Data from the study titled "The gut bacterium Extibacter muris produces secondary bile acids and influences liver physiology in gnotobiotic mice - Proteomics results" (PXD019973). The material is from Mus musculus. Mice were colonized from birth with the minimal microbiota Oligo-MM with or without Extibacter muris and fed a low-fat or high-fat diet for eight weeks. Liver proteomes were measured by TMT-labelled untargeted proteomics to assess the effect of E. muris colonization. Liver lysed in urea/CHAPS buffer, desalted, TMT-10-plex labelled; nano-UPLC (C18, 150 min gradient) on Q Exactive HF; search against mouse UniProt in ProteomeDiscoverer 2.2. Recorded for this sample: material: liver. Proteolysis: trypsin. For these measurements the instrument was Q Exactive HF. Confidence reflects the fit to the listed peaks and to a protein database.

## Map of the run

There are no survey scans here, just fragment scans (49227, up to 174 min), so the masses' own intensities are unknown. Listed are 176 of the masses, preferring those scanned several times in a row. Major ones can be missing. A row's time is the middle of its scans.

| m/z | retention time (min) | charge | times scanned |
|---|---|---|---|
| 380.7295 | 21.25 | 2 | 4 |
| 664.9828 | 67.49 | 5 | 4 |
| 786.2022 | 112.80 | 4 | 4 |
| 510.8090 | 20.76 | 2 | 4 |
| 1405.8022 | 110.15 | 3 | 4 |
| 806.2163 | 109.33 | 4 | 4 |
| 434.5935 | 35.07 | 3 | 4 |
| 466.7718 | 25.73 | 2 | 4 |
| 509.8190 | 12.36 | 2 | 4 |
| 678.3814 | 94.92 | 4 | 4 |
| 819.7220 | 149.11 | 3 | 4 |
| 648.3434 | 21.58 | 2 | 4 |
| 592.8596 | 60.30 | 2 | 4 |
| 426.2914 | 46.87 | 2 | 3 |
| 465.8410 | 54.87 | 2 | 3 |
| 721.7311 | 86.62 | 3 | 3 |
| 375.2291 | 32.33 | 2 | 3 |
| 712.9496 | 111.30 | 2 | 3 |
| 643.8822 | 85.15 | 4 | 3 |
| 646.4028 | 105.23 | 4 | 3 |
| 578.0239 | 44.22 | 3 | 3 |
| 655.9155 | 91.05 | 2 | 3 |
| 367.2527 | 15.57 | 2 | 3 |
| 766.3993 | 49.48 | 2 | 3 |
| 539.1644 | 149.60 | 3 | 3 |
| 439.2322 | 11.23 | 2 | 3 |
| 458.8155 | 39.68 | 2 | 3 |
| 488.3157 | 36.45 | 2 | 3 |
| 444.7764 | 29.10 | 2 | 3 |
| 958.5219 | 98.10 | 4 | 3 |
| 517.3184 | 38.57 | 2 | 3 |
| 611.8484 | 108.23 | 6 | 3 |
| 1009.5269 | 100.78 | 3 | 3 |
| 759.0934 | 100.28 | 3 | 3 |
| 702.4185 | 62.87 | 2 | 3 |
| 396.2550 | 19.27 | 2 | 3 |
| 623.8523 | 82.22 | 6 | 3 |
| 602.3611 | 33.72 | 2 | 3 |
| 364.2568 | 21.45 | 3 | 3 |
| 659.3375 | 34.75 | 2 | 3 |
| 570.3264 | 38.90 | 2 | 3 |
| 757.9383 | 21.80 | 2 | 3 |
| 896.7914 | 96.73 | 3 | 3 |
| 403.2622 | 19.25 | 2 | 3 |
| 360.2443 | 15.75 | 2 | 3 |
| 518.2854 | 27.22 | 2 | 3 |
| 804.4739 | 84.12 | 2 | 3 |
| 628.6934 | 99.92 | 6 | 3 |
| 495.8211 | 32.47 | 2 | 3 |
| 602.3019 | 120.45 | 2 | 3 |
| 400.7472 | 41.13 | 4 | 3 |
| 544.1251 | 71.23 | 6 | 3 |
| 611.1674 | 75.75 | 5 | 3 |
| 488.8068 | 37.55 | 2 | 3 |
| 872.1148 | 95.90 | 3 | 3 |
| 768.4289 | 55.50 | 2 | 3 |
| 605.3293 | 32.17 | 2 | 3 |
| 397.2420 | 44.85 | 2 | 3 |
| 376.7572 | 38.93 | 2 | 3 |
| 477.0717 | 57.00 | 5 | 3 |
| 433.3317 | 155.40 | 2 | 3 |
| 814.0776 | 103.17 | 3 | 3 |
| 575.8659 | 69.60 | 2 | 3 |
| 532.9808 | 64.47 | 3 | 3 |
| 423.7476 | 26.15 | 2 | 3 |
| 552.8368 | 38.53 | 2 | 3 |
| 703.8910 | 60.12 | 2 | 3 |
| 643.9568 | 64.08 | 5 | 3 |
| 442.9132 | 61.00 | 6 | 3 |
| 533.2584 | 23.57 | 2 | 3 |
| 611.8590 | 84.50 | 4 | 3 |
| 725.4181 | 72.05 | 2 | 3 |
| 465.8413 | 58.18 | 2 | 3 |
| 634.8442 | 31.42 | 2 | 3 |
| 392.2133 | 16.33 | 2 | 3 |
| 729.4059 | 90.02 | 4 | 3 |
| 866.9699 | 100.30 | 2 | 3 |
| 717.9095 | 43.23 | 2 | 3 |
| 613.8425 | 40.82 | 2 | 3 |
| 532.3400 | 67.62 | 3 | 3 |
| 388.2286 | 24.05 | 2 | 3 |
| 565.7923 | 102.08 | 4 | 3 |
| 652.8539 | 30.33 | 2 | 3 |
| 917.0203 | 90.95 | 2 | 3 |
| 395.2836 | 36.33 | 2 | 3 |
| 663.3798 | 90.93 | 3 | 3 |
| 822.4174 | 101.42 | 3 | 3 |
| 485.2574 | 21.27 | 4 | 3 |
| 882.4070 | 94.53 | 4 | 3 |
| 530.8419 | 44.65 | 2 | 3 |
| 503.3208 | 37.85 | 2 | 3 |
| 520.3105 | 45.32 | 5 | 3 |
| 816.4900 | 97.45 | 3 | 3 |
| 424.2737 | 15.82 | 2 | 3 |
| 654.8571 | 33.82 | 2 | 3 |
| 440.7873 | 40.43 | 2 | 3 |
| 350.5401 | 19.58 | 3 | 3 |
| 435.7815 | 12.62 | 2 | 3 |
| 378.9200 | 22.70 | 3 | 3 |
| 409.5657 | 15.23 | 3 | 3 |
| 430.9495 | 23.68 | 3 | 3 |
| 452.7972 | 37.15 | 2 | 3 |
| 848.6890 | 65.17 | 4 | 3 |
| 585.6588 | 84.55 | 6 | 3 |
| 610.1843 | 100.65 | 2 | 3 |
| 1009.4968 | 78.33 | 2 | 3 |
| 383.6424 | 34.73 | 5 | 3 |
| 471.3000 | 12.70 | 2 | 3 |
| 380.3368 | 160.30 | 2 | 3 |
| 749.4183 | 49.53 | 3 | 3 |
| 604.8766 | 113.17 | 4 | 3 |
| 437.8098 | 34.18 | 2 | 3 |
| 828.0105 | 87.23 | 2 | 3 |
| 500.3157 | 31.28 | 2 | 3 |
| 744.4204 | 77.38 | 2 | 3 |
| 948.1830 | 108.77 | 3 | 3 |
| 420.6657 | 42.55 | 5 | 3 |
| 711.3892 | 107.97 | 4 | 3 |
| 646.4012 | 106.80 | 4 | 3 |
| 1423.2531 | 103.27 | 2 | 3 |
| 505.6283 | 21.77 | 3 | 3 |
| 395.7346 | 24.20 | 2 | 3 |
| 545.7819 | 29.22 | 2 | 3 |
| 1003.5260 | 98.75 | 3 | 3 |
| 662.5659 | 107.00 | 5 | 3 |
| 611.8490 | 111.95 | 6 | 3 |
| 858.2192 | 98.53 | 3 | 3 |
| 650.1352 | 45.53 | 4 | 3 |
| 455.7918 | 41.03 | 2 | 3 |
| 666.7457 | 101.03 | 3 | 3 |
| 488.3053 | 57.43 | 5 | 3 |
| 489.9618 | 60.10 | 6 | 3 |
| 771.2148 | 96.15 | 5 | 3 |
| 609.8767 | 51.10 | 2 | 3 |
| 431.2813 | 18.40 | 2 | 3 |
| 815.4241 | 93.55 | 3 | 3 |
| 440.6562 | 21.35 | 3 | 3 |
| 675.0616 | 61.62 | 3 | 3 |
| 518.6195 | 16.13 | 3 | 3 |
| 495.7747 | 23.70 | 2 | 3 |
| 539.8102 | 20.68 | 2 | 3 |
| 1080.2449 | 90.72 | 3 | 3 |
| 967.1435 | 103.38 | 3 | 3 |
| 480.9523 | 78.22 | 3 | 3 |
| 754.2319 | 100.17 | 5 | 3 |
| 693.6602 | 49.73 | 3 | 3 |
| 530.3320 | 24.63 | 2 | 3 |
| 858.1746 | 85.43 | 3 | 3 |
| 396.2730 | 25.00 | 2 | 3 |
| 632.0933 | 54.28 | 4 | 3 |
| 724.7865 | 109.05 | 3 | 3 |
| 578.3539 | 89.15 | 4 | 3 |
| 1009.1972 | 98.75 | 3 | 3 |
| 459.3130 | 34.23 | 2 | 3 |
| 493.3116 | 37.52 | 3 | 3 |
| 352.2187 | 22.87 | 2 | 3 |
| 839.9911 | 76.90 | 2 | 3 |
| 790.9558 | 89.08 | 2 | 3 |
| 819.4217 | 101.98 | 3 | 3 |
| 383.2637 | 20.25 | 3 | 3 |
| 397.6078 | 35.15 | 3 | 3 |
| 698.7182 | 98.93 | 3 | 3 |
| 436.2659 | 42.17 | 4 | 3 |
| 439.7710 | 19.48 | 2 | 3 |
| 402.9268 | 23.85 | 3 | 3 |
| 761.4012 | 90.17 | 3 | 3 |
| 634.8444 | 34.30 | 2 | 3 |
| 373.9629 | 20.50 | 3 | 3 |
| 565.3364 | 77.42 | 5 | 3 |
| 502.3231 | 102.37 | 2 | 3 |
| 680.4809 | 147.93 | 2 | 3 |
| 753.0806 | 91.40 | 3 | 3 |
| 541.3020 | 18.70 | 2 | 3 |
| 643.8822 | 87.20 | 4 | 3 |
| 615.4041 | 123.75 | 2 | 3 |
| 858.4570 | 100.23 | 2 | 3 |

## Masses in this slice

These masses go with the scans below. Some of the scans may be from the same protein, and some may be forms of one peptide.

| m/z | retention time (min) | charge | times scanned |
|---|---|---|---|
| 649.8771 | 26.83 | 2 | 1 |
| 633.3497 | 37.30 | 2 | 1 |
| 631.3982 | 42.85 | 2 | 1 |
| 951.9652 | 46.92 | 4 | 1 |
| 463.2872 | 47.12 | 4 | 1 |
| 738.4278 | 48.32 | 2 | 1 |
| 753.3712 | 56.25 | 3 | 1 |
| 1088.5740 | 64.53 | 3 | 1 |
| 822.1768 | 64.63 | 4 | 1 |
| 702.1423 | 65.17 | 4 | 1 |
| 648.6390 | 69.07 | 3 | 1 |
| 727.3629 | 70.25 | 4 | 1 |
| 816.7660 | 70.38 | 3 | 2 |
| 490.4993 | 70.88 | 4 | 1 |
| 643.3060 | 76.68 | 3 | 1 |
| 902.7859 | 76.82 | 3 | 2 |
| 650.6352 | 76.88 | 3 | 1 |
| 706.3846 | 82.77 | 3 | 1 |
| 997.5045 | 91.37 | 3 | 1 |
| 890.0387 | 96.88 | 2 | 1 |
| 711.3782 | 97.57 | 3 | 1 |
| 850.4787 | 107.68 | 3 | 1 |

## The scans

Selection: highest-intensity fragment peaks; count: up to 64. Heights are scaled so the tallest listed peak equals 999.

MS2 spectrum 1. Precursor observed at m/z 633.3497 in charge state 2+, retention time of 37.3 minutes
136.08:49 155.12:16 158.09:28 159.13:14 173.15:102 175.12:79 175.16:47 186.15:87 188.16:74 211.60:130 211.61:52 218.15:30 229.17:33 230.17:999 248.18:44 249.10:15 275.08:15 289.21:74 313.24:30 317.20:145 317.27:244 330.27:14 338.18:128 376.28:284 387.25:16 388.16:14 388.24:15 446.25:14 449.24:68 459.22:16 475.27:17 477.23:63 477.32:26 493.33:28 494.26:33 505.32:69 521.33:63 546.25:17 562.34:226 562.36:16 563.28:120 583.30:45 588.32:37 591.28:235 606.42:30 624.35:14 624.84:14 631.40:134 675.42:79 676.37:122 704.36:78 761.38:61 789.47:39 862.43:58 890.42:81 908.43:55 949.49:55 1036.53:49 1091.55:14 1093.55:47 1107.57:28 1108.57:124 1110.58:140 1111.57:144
Peaks accounted for:
376.28 y1
505.32 y2
562.34 y3
675.42 y4
789.47 y5
949.49 y6
317.20 b1
477.23 b2
591.28 b3
704.36 b4
761.38 b5
890.42 b6
459.22 b2-H2O
289.21 a1
449.24 a2
563.28 a3
676.37 a4
862.43 a6
624.35 p-H2O++
624.84 p-NH3++
388.16 int. C[+57.0215]NL
230.17 whole tag
Call: [+229.1629]-SC[+57.0215]NLGEK[+229.1629]
Estimated probability: 99%

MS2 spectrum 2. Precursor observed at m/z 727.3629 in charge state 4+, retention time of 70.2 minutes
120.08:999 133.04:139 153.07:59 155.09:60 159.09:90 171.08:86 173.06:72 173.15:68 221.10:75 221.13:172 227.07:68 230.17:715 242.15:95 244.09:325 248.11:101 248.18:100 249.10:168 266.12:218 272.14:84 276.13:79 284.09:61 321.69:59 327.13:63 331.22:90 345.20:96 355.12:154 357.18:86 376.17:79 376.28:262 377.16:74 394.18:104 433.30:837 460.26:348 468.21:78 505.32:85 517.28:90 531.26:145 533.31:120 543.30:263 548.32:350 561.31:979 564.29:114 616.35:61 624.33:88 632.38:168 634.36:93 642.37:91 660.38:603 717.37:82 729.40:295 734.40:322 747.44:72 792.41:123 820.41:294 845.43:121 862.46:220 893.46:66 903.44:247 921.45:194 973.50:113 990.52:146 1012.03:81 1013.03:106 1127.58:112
Peaks accounted for:
376.28 y1
433.30 y2
548.32 y3
734.40 y4
862.46 y5
990.52 y6
1127.58 y7
564.29 y7++
331.22 b1
460.26 b2
561.31 b3
660.38 b4
820.41 b5
921.45 b6
845.43 y5-NH3
973.50 y6-NH3
543.30 b3-H2O
642.37 b4-H2O
903.44 b6-H2O
533.31 a3
632.38 a4
792.41 a5
893.46 a6
173.06 int. DG
242.15 int. GAL
244.09 int. QD
266.12 int. QH
276.13 int. FQ
357.18 int. DGAL
394.18 int. QHQ
120.08 imm. F
133.04 imm. C(cam)
159.09 imm. W
230.17 whole tag
Call: [+229.1629]-TETVC[+57.0215]TFQDGALVQHQQWDGK[+229.1629]
Estimated probability: 90%

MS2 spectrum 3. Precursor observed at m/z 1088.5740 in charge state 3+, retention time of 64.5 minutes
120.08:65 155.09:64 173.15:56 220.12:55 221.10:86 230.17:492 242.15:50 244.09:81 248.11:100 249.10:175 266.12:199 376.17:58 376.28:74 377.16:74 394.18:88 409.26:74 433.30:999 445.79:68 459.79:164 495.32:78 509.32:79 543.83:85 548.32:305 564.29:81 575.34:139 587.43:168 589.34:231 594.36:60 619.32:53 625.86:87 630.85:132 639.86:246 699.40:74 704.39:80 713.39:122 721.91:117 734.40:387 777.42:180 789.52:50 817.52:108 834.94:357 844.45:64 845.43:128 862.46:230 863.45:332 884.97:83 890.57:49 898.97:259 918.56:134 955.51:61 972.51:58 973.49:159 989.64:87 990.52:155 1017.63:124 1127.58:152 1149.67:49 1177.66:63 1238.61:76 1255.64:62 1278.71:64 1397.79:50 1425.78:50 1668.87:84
Against scan 2, the neutral mass is about 357.28 Da heavier. The peaks in common include scan 2's y1, y2, y3, y4, y5, y6, y7 and y7++. Shifted by that mass: that scan's b3 to 918.56 (b4 here), b4 to 1017.63 (b5 here), b5 to 1177.66 (b6 here), b6 to 1278.71 (b7 here).
Peaks accounted for:
376.28 y1
433.30 y2
548.32 y3
734.40 y4
862.46 y5
990.52 y6
1127.58 y7
564.29 y7++
1255.64 y8
587.43 b1
817.52 b3
409.26 b3++
918.56 b4
459.79 b4++
1017.63 b5
509.32 b5++
1177.66 b6
589.34 b6++
1278.71 b7
639.86 b7++
1425.78 b8
713.39 b8++
777.42 b9++
1668.87 b10
834.94 b10++
863.45 b11++
898.97 b12++
955.51 b13++
844.45 y5-H2O
845.43 y5-NH3
972.51 y6-H2O
973.49 y6-NH3
1238.61 y8-NH3
619.32 y8-H2O++
630.85 b7-H2O++
704.39 b8-H2O++
789.52 a3
890.57 a4
989.64 a5
1149.67 a6
1397.79 a8
242.15 int. GAL
244.09 int. QD
266.12 int. QH
394.18 int. QHQ
120.08 imm. F
230.17 whole tag
Call: [+229.1629]-K[+229.1629]TETVC[+57.0215]TFQDGALVQHQQWDGK[+229.1629]
Estimated probability: 99%

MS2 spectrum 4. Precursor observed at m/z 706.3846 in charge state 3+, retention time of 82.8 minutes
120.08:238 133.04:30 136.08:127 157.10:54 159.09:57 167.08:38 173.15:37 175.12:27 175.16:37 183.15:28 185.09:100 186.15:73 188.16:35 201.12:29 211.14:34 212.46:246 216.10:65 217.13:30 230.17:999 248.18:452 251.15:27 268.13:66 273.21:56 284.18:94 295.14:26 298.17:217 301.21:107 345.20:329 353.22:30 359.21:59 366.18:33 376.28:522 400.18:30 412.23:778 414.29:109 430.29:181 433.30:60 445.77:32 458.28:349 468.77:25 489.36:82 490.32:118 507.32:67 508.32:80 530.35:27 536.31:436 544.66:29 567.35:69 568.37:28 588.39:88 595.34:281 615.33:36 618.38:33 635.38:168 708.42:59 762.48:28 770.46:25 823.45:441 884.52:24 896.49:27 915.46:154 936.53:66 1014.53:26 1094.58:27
Peaks accounted for:
376.28 y1
536.31 y2
635.38 y3
896.49 y5
345.20 b1
458.28 b2
595.34 b3
298.17 b3++
708.42 b4
823.45 b5
412.23 b5++
936.53 b6
468.77 b6++
430.29 a2
567.35 a3
157.10 int. PS-CO
167.08 int. PS-H2O
183.15 int. LP-CO
185.09 int. PS
211.14 int. LP
216.10 int. TN
251.15 int. IH
366.18 int. HLD
400.18 int. PSTN
120.08 imm. F
133.04 imm. C(cam)
230.17 whole tag
Call: [+229.1629]-DIHLDLPSTNFVC[+57.0215]K[+229.1629]
Estimated probability: 99%

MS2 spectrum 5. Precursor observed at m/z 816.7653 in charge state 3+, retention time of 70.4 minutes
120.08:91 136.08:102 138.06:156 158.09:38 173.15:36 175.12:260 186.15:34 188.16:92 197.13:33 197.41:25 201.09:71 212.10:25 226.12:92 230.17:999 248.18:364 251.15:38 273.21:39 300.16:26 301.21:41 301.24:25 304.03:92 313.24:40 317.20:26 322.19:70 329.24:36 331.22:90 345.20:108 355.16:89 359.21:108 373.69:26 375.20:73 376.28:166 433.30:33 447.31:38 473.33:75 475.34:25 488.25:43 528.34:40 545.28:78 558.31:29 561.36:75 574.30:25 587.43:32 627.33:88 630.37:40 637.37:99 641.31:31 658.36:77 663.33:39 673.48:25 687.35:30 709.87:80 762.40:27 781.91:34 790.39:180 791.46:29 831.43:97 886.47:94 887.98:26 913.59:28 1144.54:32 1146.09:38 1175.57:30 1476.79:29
Peaks accounted for:
175.12 y1
375.20 y3
637.37 y9++
781.91 y12++
359.21 b1
488.25 b2
545.28 b3
658.36 b4
886.47 b6
1175.57 b9
831.43 b11++
887.98 b12++
158.09 y1-NH3
331.22 a1
630.37 a4
300.16 int. EGI
230.17 whole tag
Call: [+229.1629]-EEGIIDSSDK[+229.1629]EIVAEAER
Estimated probability: 99%

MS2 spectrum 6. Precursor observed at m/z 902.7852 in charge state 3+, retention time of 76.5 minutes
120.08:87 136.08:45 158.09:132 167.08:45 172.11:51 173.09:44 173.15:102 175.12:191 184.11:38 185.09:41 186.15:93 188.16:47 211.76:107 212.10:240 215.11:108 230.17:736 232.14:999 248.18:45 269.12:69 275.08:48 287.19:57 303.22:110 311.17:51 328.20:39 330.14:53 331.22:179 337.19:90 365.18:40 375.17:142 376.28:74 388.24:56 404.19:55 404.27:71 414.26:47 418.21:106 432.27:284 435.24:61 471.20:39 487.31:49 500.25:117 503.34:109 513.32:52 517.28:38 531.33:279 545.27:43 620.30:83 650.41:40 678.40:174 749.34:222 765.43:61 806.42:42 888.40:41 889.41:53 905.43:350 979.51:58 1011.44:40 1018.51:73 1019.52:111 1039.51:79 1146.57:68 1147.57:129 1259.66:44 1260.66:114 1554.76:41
Peaks accounted for:
175.12 y1
232.14 y2
418.21 y4
620.30 y6
749.34 y7
1011.44 y9
1554.76 y12
331.22 b1
432.27 b2
531.33 b3
678.40 b4
765.43 b5
1039.51 b7
979.51 b13++
158.09 y1-NH3
215.11 y2-NH3
330.14 y3-NH3
414.26 b2-H2O
513.32 b3-H2O
303.22 a1
404.27 a2
503.34 a3
650.41 a4
173.09 int. TA
275.08 int. C[+57.0215]N
487.31 int. EK[+229.1629]
120.08 imm. F
230.17 whole tag
Call: [+229.1629]-TTVFSC[+57.0215]NLGEK[+229.1629]FDETTADGR
Estimated probability: 99%

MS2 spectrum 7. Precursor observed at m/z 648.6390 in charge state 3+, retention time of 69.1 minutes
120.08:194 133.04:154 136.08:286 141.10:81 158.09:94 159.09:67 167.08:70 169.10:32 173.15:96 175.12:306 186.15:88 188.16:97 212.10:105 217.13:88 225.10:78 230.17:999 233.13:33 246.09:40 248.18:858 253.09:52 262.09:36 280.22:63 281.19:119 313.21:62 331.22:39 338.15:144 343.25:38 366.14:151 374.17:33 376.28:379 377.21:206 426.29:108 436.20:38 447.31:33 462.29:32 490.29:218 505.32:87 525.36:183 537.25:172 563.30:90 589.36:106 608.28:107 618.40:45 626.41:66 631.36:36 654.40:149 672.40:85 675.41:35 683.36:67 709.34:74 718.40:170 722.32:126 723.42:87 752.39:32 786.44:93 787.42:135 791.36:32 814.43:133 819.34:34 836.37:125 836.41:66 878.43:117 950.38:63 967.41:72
Peaks accounted for:
175.12 y1
436.20 y3
537.25 y4
608.28 y5
722.32 y6
836.37 y7
967.41 y8
377.21 b1
490.29 b2
589.36 b3
718.40 b4
878.43 b5
158.09 y1-NH3
819.34 y7-NH3
950.38 y8-NH3
426.29 b2-CH4SO
525.36 b3-CH4SO
654.40 b4-CH4SO
814.43 b5-CH4SO
462.29 a2
133.04 imm. C(cam)
230.17 whole tag
Call: [+229.1629]-M[+15.9949]IVEC[+57.0215]VMNNATC[+57.0215]TR
Estimated probability: 99%

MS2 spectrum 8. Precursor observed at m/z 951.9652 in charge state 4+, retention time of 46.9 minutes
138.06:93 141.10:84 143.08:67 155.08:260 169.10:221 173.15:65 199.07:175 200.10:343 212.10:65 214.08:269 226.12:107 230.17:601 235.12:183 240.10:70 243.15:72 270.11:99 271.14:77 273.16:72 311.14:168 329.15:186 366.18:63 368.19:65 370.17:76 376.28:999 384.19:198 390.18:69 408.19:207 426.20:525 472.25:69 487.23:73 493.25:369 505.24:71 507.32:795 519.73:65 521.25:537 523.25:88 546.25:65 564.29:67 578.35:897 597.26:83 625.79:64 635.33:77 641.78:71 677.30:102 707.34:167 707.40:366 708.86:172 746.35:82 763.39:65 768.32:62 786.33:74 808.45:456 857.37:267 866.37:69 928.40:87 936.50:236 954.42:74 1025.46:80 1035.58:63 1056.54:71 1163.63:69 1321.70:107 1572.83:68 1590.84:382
Peaks accounted for:
376.28 y1
507.32 y2
578.35 y3
707.40 y4
808.45 y5
936.50 y6
1035.58 y7
1163.63 y9
1321.70 y11
1590.84 y14
329.15 b4
426.20 b5
523.25 b6
707.34 b8
1572.83 y14-H2O
214.08 b3-H2O
311.14 b4-H2O
408.19 b5-H2O
505.24 b6-H2O
746.35 b9-H2O
141.10 int. AP-CO
143.08 int. AA
155.08 int. GP
169.10 int. AP
200.10 int. AAG
235.12 int. HP
271.14 int. AAAG
384.19 int. PASQ
521.25 int. PASQH
230.17 whole tag
Call: SSGPPPPSGSSGSEAAAGAAAPASQHPATGTGAVQTEAMK[+229.1629]
Estimated probability: 90%

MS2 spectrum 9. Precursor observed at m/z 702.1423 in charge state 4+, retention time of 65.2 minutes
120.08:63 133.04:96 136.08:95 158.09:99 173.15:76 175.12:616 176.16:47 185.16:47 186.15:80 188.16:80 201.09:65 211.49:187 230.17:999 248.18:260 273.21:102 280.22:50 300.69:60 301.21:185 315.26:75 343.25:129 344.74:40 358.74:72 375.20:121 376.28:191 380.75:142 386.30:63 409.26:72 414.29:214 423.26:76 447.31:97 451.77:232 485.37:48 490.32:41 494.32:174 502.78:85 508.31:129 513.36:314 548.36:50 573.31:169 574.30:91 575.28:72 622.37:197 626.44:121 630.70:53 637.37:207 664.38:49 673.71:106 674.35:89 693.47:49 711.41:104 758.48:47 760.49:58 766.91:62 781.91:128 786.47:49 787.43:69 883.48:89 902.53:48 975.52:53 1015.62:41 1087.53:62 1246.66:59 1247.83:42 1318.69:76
Compared with scan 5, the neutral mass is about 357.27 Da heavier. Shared peaks include that scan's y1, y3, y9++ and y12++. Shifted by that mass: that scan's b3 to 902.53 (b4 here), b4 to 1015.62 (b5 here).
Peaks accounted for:
175.12 y1
375.20 y3
575.28 y5
674.35 y6
787.43 y7
637.37 y9++
781.91 y12++
358.74 b2++
423.26 b3++
902.53 b4
451.77 b4++
1015.62 b5
508.31 b5++
622.37 b7++
766.91 b10++
630.70 b11+++
673.71 b12+++
711.41 b13+++
158.09 y1-NH3
230.17 whole tag
Call: [+229.1629]-K[+229.1629]EEGIIDSSDK[+229.1629]EIVAEAER
Estimated probability: 99%

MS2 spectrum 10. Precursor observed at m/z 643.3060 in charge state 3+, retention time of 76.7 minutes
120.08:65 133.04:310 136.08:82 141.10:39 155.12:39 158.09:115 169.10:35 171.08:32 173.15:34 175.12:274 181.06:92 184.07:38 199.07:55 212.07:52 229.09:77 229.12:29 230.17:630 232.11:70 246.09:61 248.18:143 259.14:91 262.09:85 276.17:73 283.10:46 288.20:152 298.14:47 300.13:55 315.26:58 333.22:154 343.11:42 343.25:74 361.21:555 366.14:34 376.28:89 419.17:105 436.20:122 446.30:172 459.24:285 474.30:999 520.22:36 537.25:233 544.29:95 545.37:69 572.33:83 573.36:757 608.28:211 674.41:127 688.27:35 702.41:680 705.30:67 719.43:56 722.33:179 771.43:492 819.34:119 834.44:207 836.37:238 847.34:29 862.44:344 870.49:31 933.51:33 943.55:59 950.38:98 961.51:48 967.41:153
Against scan 7, this peptide measures about 16.00 Da lighter. Recurring here: scan 7's y1, y3, y4, y5, y6, y7 and y8. Shifted by that mass: scan 7's b1 to 361.21, b2 to 474.30, b3 to 573.36, b4 to 702.41, b5 to 862.44.
Peaks accounted for:
175.12 y1
276.17 y2
436.20 y3
537.25 y4
608.28 y5
722.33 y6
836.37 y7
967.41 y8
361.21 b1
474.30 b2
573.36 b3
702.41 b4
862.44 b5
961.51 b6
158.09 y1-NH3
259.14 y2-NH3
419.17 y3-NH3
520.22 y4-NH3
705.30 y6-NH3
819.34 y7-NH3
950.38 y8-NH3
333.22 a1
446.30 a2
545.37 a3
674.41 a4
834.44 a5
933.51 a6
229.09 int. NN
229.12 int. VE
246.09 int. MN
262.09 int. TC[+57.0215]
300.13 int. NNA
133.04 imm. C(cam)
230.17 whole tag
Call: [+229.1629]-MIVEC[+57.0215]VMNNATC[+57.0215]TR
Estimated probability: 99%

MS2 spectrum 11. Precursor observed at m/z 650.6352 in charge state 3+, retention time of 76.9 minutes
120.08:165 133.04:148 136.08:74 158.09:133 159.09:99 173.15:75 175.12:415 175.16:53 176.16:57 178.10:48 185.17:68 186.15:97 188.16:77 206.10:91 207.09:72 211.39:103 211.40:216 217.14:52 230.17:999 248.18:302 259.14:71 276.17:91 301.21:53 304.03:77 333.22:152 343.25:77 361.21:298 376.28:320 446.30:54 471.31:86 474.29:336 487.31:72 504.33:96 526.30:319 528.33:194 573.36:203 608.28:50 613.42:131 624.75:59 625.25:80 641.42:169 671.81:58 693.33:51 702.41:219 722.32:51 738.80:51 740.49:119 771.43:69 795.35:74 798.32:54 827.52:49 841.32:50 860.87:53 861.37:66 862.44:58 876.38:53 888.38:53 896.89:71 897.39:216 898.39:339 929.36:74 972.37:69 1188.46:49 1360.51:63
Peaks accounted for: no ion series assigned
Call: unknown

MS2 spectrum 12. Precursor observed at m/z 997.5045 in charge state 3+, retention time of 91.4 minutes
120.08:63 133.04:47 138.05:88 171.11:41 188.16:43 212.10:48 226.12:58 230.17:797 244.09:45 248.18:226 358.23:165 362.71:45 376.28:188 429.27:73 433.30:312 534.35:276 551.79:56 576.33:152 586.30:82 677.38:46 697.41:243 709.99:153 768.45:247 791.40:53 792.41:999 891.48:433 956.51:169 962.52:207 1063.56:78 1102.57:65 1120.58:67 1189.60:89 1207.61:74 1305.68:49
Peaks accounted for:
376.28 y1
433.30 y2
534.35 y3
697.41 y4
768.45 y5
956.51 y7
358.23 b1
429.27 b2
576.33 b3
677.38 b4
792.41 b5
891.48 b6
962.52 b7
1063.56 b8
1120.58 b9
1207.61 b10
1102.57 b9-H2O
1189.60 b10-H2O
171.11 int. VA
120.08 imm. F
133.04 imm. C(cam)
230.17 whole tag
Call: [+229.1629]-QAFTDVATGSLGQGLGAAC[+57.0215]GMAYTGK[+229.1629]
Estimated probability: 99%

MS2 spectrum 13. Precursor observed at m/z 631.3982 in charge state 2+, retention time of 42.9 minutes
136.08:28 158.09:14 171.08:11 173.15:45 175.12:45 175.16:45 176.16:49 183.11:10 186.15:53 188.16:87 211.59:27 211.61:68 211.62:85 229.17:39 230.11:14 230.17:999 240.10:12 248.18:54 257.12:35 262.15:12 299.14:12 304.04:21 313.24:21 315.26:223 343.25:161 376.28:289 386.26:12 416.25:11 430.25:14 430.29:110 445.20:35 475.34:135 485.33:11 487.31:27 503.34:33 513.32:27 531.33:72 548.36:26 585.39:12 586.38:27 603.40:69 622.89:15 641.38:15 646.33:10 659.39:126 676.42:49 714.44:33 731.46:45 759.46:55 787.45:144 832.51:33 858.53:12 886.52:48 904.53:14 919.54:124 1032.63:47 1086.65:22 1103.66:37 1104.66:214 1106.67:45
Peaks accounted for:
376.28 y1
475.34 y2
603.40 y3
731.46 y4
832.51 y5
919.54 y6
343.25 b1
430.29 b2
531.33 b3
659.39 b4
787.45 b5
886.52 b6
585.39 y3-H2O
586.38 y3-NH3
714.44 y4-NH3
513.32 b3-H2O
641.38 b4-H2O
315.26 a1
503.34 a3
759.46 a5
858.53 a6
622.89 p-NH3++
230.11 int. TQ
257.12 int. QQ
445.20 int. STQQ
230.17 whole tag
Call: [+229.1629]-ISTQQVK[+229.1629]
Estimated probability: 99%

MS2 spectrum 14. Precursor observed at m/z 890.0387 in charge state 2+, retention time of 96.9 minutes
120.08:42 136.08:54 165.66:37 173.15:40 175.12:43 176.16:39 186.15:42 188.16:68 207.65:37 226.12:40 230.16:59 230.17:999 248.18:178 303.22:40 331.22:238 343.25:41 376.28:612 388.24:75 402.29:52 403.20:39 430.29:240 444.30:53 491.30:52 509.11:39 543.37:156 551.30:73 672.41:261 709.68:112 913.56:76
Peaks accounted for:
376.28 y1
491.30 y2
331.22 b1
430.29 b2
543.37 b3
672.41 b4
913.56 b6
303.22 a1
402.29 a2
136.08 imm. Y
230.17 whole tag
Call: [+229.1629]-TVLELQYVLDK[+229.1629]
Estimated probability: 99%

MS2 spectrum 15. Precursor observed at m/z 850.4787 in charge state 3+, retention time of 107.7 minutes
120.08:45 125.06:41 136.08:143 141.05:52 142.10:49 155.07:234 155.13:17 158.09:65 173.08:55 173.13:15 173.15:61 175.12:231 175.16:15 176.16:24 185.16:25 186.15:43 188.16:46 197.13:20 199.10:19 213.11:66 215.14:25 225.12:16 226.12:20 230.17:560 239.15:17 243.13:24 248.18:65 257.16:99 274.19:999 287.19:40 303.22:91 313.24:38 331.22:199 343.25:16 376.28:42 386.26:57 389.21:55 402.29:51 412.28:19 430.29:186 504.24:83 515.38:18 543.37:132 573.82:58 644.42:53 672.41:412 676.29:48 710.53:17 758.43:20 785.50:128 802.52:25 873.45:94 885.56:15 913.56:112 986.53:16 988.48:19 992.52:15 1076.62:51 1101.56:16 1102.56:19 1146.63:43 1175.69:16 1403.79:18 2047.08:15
Relative to scan 14, this peptide measures about 770.35 Da heavier. Recurring here: scan 14's b1, b2, b3, b4 and b6. Moved by the same mass: scan 14's y1 to 1146.63 (y8 here).
Peaks accounted for:
175.12 y1
274.19 y2
389.21 y3
504.24 y4
676.29 y6
1146.63 y8
573.82 y8++
331.22 b1
430.29 b2
543.37 b3
672.41 b4
785.50 b5
913.56 b6
1076.62 b7
1175.69 b8
1403.79 b10
158.09 y1-NH3
257.16 y2-NH3
412.28 b2-H2O
303.22 a1
402.29 a2
515.38 a3
644.42 a4
885.56 a6
215.14 int. LE-CO
225.12 int. LE-H2O
243.13 int. LE
136.08 imm. Y
230.17 whole tag
Call: [+229.1629]-TVLELQYVLDK[+229.1629]LGDDDVR
Estimated probability: 99%

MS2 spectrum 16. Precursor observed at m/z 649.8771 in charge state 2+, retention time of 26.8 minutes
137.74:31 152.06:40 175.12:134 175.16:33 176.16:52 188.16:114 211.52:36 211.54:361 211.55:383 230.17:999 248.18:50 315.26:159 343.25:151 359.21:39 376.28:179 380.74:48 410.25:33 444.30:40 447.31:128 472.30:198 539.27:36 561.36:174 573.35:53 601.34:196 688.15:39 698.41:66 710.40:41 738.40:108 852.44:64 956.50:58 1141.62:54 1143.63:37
Peaks accounted for:
376.28 y1
447.31 y2
561.36 y3
698.41 y4
956.50 y6
343.25 b1
472.30 b2
601.34 b3
738.40 b4
852.44 b5
315.26 a1
444.30 a2
573.35 a3
710.40 a4
230.17 whole tag
Call: [+229.1629]-IEEHNAK[+229.1629]
Estimated probability: 99%

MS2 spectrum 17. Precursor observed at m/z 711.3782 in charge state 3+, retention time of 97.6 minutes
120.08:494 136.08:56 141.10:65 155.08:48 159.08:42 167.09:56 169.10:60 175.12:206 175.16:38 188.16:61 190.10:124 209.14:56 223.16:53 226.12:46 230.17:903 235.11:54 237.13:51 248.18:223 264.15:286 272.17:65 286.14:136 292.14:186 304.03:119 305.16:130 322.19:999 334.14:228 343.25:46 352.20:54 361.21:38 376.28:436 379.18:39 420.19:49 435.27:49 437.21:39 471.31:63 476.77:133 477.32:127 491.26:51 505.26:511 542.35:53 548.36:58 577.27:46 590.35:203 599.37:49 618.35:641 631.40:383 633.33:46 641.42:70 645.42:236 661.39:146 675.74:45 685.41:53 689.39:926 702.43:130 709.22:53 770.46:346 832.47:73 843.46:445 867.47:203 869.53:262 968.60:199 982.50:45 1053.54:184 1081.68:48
Peaks accounted for:
175.12 y1
322.19 y2
437.21 y3
867.47 y7
982.50 y8
1053.54 y9
361.21 b1
505.26 b3
618.35 b4
689.39 b5
843.46 b7
633.33 b11++
305.16 y2-NH3
420.19 y3-NH3
590.35 a4
661.39 a5
141.10 int. AP-CO
155.08 int. PG
169.10 int. AP
209.14 int. HV-CO
226.12 int. APG
237.13 int. HV
286.14 int. VAD
292.14 int. PGH
334.14 int. ADF
577.27 int. PGHVAD
120.08 imm. F
230.17 whole tag
Call: [+229.1629]-MGSLAPGHVADFLVADFR
Estimated probability: 99%

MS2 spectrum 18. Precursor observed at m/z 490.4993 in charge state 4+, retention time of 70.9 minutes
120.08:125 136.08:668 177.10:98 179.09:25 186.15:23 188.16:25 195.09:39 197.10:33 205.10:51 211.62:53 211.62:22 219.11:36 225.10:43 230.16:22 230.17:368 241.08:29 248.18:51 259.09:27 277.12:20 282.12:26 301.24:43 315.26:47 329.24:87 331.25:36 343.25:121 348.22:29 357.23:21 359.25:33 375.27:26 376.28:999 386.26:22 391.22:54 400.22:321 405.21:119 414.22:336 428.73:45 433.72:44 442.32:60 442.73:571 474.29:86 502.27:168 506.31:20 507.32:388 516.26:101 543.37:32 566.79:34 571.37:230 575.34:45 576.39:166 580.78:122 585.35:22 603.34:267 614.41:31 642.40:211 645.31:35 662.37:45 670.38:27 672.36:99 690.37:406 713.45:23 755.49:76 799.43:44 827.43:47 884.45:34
Peaks accounted for:
376.28 y1
507.32 y2
670.38 y3
566.79 y7++
343.25 b1
474.29 b2
603.34 b3
690.37 b4
827.43 b5
414.22 b5++
884.45 b6
442.73 b6++
516.26 b7++
580.78 b8++
645.31 b9++
359.25 y1-NH3
672.36 b4-H2O
405.21 b5-H2O++
433.72 b6-H2O++
315.26 a1
575.34 a3
662.37 a4
799.43 a5
177.10 int. GF-CO
195.09 int. HG
197.10 int. SH-CO
205.10 int. GF
225.10 int. SH
241.08 int. EE-H2O
259.09 int. EE
277.12 int. FE
282.12 int. SHG
120.08 imm. F
136.08 imm. Y
230.17 whole tag
Call: [+229.1629]-LMESHGFEEYMK[+229.1629]
Estimated probability: 99%

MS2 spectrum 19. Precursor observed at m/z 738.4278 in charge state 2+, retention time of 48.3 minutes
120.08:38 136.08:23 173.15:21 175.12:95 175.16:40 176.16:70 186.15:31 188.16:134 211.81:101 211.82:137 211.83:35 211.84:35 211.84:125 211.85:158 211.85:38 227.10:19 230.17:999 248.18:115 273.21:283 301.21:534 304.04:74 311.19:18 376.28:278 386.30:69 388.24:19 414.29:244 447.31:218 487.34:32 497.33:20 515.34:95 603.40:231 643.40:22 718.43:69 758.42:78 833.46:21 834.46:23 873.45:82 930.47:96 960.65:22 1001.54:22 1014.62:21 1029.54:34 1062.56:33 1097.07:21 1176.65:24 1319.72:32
Peaks accounted for:
376.28 y1
447.31 y2
603.40 y4
718.43 y5
833.46 y6
1062.56 y8
301.21 b1
414.29 b2
515.34 b3
643.40 b4
758.42 b5
873.45 b6
930.47 b7
1029.54 b8
497.33 b3-H2O
273.21 a1
386.30 a2
487.34 a3
1001.54 a8
230.17 whole tag
Call: [+229.1629]-ALTQDDGVAK[+229.1629]
Estimated probability: 99%

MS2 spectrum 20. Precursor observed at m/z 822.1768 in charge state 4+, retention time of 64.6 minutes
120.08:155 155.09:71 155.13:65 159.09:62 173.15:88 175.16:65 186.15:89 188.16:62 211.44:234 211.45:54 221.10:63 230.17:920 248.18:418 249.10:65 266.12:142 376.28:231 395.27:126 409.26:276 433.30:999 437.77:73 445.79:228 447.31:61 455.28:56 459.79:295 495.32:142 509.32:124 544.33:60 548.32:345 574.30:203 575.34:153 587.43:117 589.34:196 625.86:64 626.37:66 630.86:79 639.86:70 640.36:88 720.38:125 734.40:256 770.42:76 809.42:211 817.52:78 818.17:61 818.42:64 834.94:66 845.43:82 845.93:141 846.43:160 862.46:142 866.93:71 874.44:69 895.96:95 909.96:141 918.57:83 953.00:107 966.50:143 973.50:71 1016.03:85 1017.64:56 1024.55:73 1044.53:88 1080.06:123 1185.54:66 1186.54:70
Relative to scan 3, this peptide measures about 21.98 Da heavier. The peaks in common include that scan's b5++, b6++, b7++, y1, y2, y3, y4 and y5. Shifted by that mass, divided by the ion's charge: scan 3's b10++ to 845.93, b11++ to 874.44, b12++ to 909.96, b13++ to 966.50.
Peaks accounted for:
376.28 y1
433.30 y2
548.32 y3
734.40 y4
862.46 y5
866.93 y13++
587.43 b1
817.52 b3
409.26 b3++
918.57 b4
459.79 b4++
1017.64 b5
509.32 b5++
589.34 b6++
639.86 b7++
845.93 b10++
874.44 b11++
909.96 b12++
966.50 b13++
1016.03 b14++
1080.06 b15++
845.43 y5-NH3
973.50 y6-NH3
630.86 b7-H2O++
266.12 int. QH
120.08 imm. F
159.09 imm. W
230.17 whole tag
640.36 b7++ iso1
846.43 b10++ iso1
Call: [+229.1629]-K[+229.1629]TETVC[+57.0215]TFQDGALVQHQQWDGK[+229.1629] with a sodium ion in place of a proton (+21.982 Da); the site is not settled
Estimated probability: 90%

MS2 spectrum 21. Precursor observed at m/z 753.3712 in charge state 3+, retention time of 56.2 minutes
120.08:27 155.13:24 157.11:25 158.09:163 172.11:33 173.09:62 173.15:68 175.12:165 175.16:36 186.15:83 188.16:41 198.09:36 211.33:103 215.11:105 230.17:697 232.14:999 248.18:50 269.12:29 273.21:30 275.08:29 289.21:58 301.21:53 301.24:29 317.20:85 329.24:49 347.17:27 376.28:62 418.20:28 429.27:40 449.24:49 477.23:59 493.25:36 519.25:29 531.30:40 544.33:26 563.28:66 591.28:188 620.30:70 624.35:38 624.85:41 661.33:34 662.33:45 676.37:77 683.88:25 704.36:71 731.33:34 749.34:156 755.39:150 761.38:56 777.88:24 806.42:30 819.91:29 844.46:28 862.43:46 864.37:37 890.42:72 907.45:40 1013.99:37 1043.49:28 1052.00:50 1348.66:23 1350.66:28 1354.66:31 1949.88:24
Compared with scan 6, the neutral mass is about 448.24 Da lighter. Recurring here: scan 6's y1, y2, y4, y6 and y7. Moved by the same mass, divided by the ion's charge: that scan's b7 to 591.28 (b3 here), b13++ to 755.39 (b9++ here).
Peaks accounted for:
175.12 y1
232.14 y2
347.17 y3
418.20 y4
519.25 y5
620.30 y6
749.34 y7
864.37 y8
777.88 y12++
317.20 b1
477.23 b2
591.28 b3
704.36 b4
761.38 b5
890.42 b6
624.35 b7++
755.39 b9++
819.91 b10++
1013.99 b14++
157.11 y1-H2O
158.09 y1-NH3
215.11 y2-NH3
731.33 y7-H2O
289.21 a1
449.24 a2
563.28 a3
676.37 a4
862.43 a6
173.09 int. TA
275.08 int. C[+57.0215]N
544.33 int. GEK[+229.1629]
120.08 imm. F
230.17 whole tag
624.85 b7++ iso1
Call: [+229.1629]-SC[+57.0215]NLGEK[+229.1629]FDETTADGR
Estimated probability: 90%

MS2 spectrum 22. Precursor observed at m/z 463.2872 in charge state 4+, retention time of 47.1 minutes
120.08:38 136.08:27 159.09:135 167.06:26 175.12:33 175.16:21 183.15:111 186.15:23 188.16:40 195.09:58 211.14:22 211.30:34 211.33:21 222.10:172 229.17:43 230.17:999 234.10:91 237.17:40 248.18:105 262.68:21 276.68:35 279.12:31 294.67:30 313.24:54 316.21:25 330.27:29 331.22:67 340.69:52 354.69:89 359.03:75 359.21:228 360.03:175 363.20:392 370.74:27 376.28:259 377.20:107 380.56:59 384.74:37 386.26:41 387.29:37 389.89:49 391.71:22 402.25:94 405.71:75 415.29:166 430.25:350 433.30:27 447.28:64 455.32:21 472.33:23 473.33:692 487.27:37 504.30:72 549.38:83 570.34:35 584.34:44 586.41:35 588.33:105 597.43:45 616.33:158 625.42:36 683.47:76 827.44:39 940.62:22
Peaks accounted for:
376.28 y1
473.33 y2
237.17 y2++
586.41 y3
683.47 y4
549.38 y6++
359.21 b1
430.25 b2
616.33 b3
377.20 b4++
405.71 b5++
584.34 b6++
389.89 b6+++
455.32 y2-H2O
331.22 a1
402.25 a2
588.33 a3
183.15 int. PL-CO
195.09 int. HG
211.14 int. PL
387.29 int. GK[+229.1629]-CO
415.29 int. GK[+229.1629]
625.42 int. GK[+229.1629]PL
159.09 imm. W
230.17 whole tag
Call: [+229.1629]-EAWHGK[+229.1629]PLPK[+229.1629]
Estimated probability: 99%

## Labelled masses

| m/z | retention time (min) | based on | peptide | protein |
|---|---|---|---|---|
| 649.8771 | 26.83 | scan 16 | [+229.1629]-IEEHNAK[+229.1629] | Khk |
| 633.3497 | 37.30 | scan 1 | [+229.1629]-SC[+57.0215]NLGEK[+229.1629] | Fabp5 |
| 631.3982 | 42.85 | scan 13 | [+229.1629]-ISTQQVK[+229.1629] | Gstk1 |
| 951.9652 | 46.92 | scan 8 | SSGPPPPSGSSGSEAAAGAAAPASQHPATGTGAVQTEAMK[+229.1629] | Caprin1 |
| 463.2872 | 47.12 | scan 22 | [+229.1629]-EAWHGK[+229.1629]PLPK[+229.1629] | Tkt |
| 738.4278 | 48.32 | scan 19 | [+229.1629]-ALTQDDGVAK[+229.1629] | C3 |
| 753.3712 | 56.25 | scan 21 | [+229.1629]-SC[+57.0215]NLGEK[+229.1629]FDETTADGR | Fabp5 |
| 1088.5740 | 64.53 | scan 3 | [+229.1629]-K[+229.1629]TETVC[+57.0215]TFQDGALVQHQQWDGK[+229.1629] | Fabp5 |
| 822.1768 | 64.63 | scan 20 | [+229.1629]-K[+229.1629]TETVC[+57.0215]TFQDGALVQHQQWDGK[+229.1629] with a sodium ion in place of a proton (+21.982 Da) (unlocalised) | Fabp5 |
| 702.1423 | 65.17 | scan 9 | [+229.1629]-K[+229.1629]EEGIIDSSDK[+229.1629]EIVAEAER | Eif5 |
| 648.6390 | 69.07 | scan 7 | [+229.1629]-M[+15.9949]IVEC[+57.0215]VMNNATC[+57.0215]TR | Fabp5 |
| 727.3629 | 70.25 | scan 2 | [+229.1629]-TETVC[+57.0215]TFQDGALVQHQQWDGK[+229.1629] | Fabp5 |
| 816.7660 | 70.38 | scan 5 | [+229.1629]-EEGIIDSSDK[+229.1629]EIVAEAER | Eif5 |
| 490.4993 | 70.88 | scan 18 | [+229.1629]-LMESHGFEEYMK[+229.1629] | Fabp5 |
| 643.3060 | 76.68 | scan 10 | [+229.1629]-MIVEC[+57.0215]VMNNATC[+57.0215]TR | Fabp5 |
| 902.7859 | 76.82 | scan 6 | [+229.1629]-TTVFSC[+57.0215]NLGEK[+229.1629]FDETTADGR | Fabp5 |
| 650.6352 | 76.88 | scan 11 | not assigned | - |
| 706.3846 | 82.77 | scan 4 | [+229.1629]-DIHLDLPSTNFVC[+57.0215]K[+229.1629] | Son |
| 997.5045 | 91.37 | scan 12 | [+229.1629]-QAFTDVATGSLGQGLGAAC[+57.0215]GMAYTGK[+229.1629] | Tkt |
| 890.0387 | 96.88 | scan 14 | [+229.1629]-TVLELQYVLDK[+229.1629] | Caprin1 |
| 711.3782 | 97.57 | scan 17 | [+229.1629]-MGSLAPGHVADFLVADFR | Khk |
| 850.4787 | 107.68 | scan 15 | [+229.1629]-TVLELQYVLDK[+229.1629]LGDDDVR | Caprin1 |

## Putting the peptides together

- Scans 1, 2, 3, 6, 7, 10, 18, 20 and 21: 7 peptides of Fatty acid-binding protein 5 (Fabp5, Q05816). These scans cover residues 13-24, 62-103 and 116-129 of its 135 residues.
- Scans 5 and 9: 2 peptides of Eukaryotic translation initiation factor 5 (Eif5, P59325). These scans cover residues 249-267 of its 429 residues.
- Scans 8, 14 and 15: 3 peptides of Caprin-1 (Caprin1, Q60865). These scans cover residues 14-53 and 146-163 of its 707 residues.
- Scans 12 and 22: 2 peptides of Transketolase (Tkt, P40142). These scans cover residues 115-140 and 255-264 of its 623 residues.
- Scans 16 and 17: 2 peptides of Ketohexokinase (Khk, P97328). These scans cover residues 60-77 and 153-159 of its 298 residues.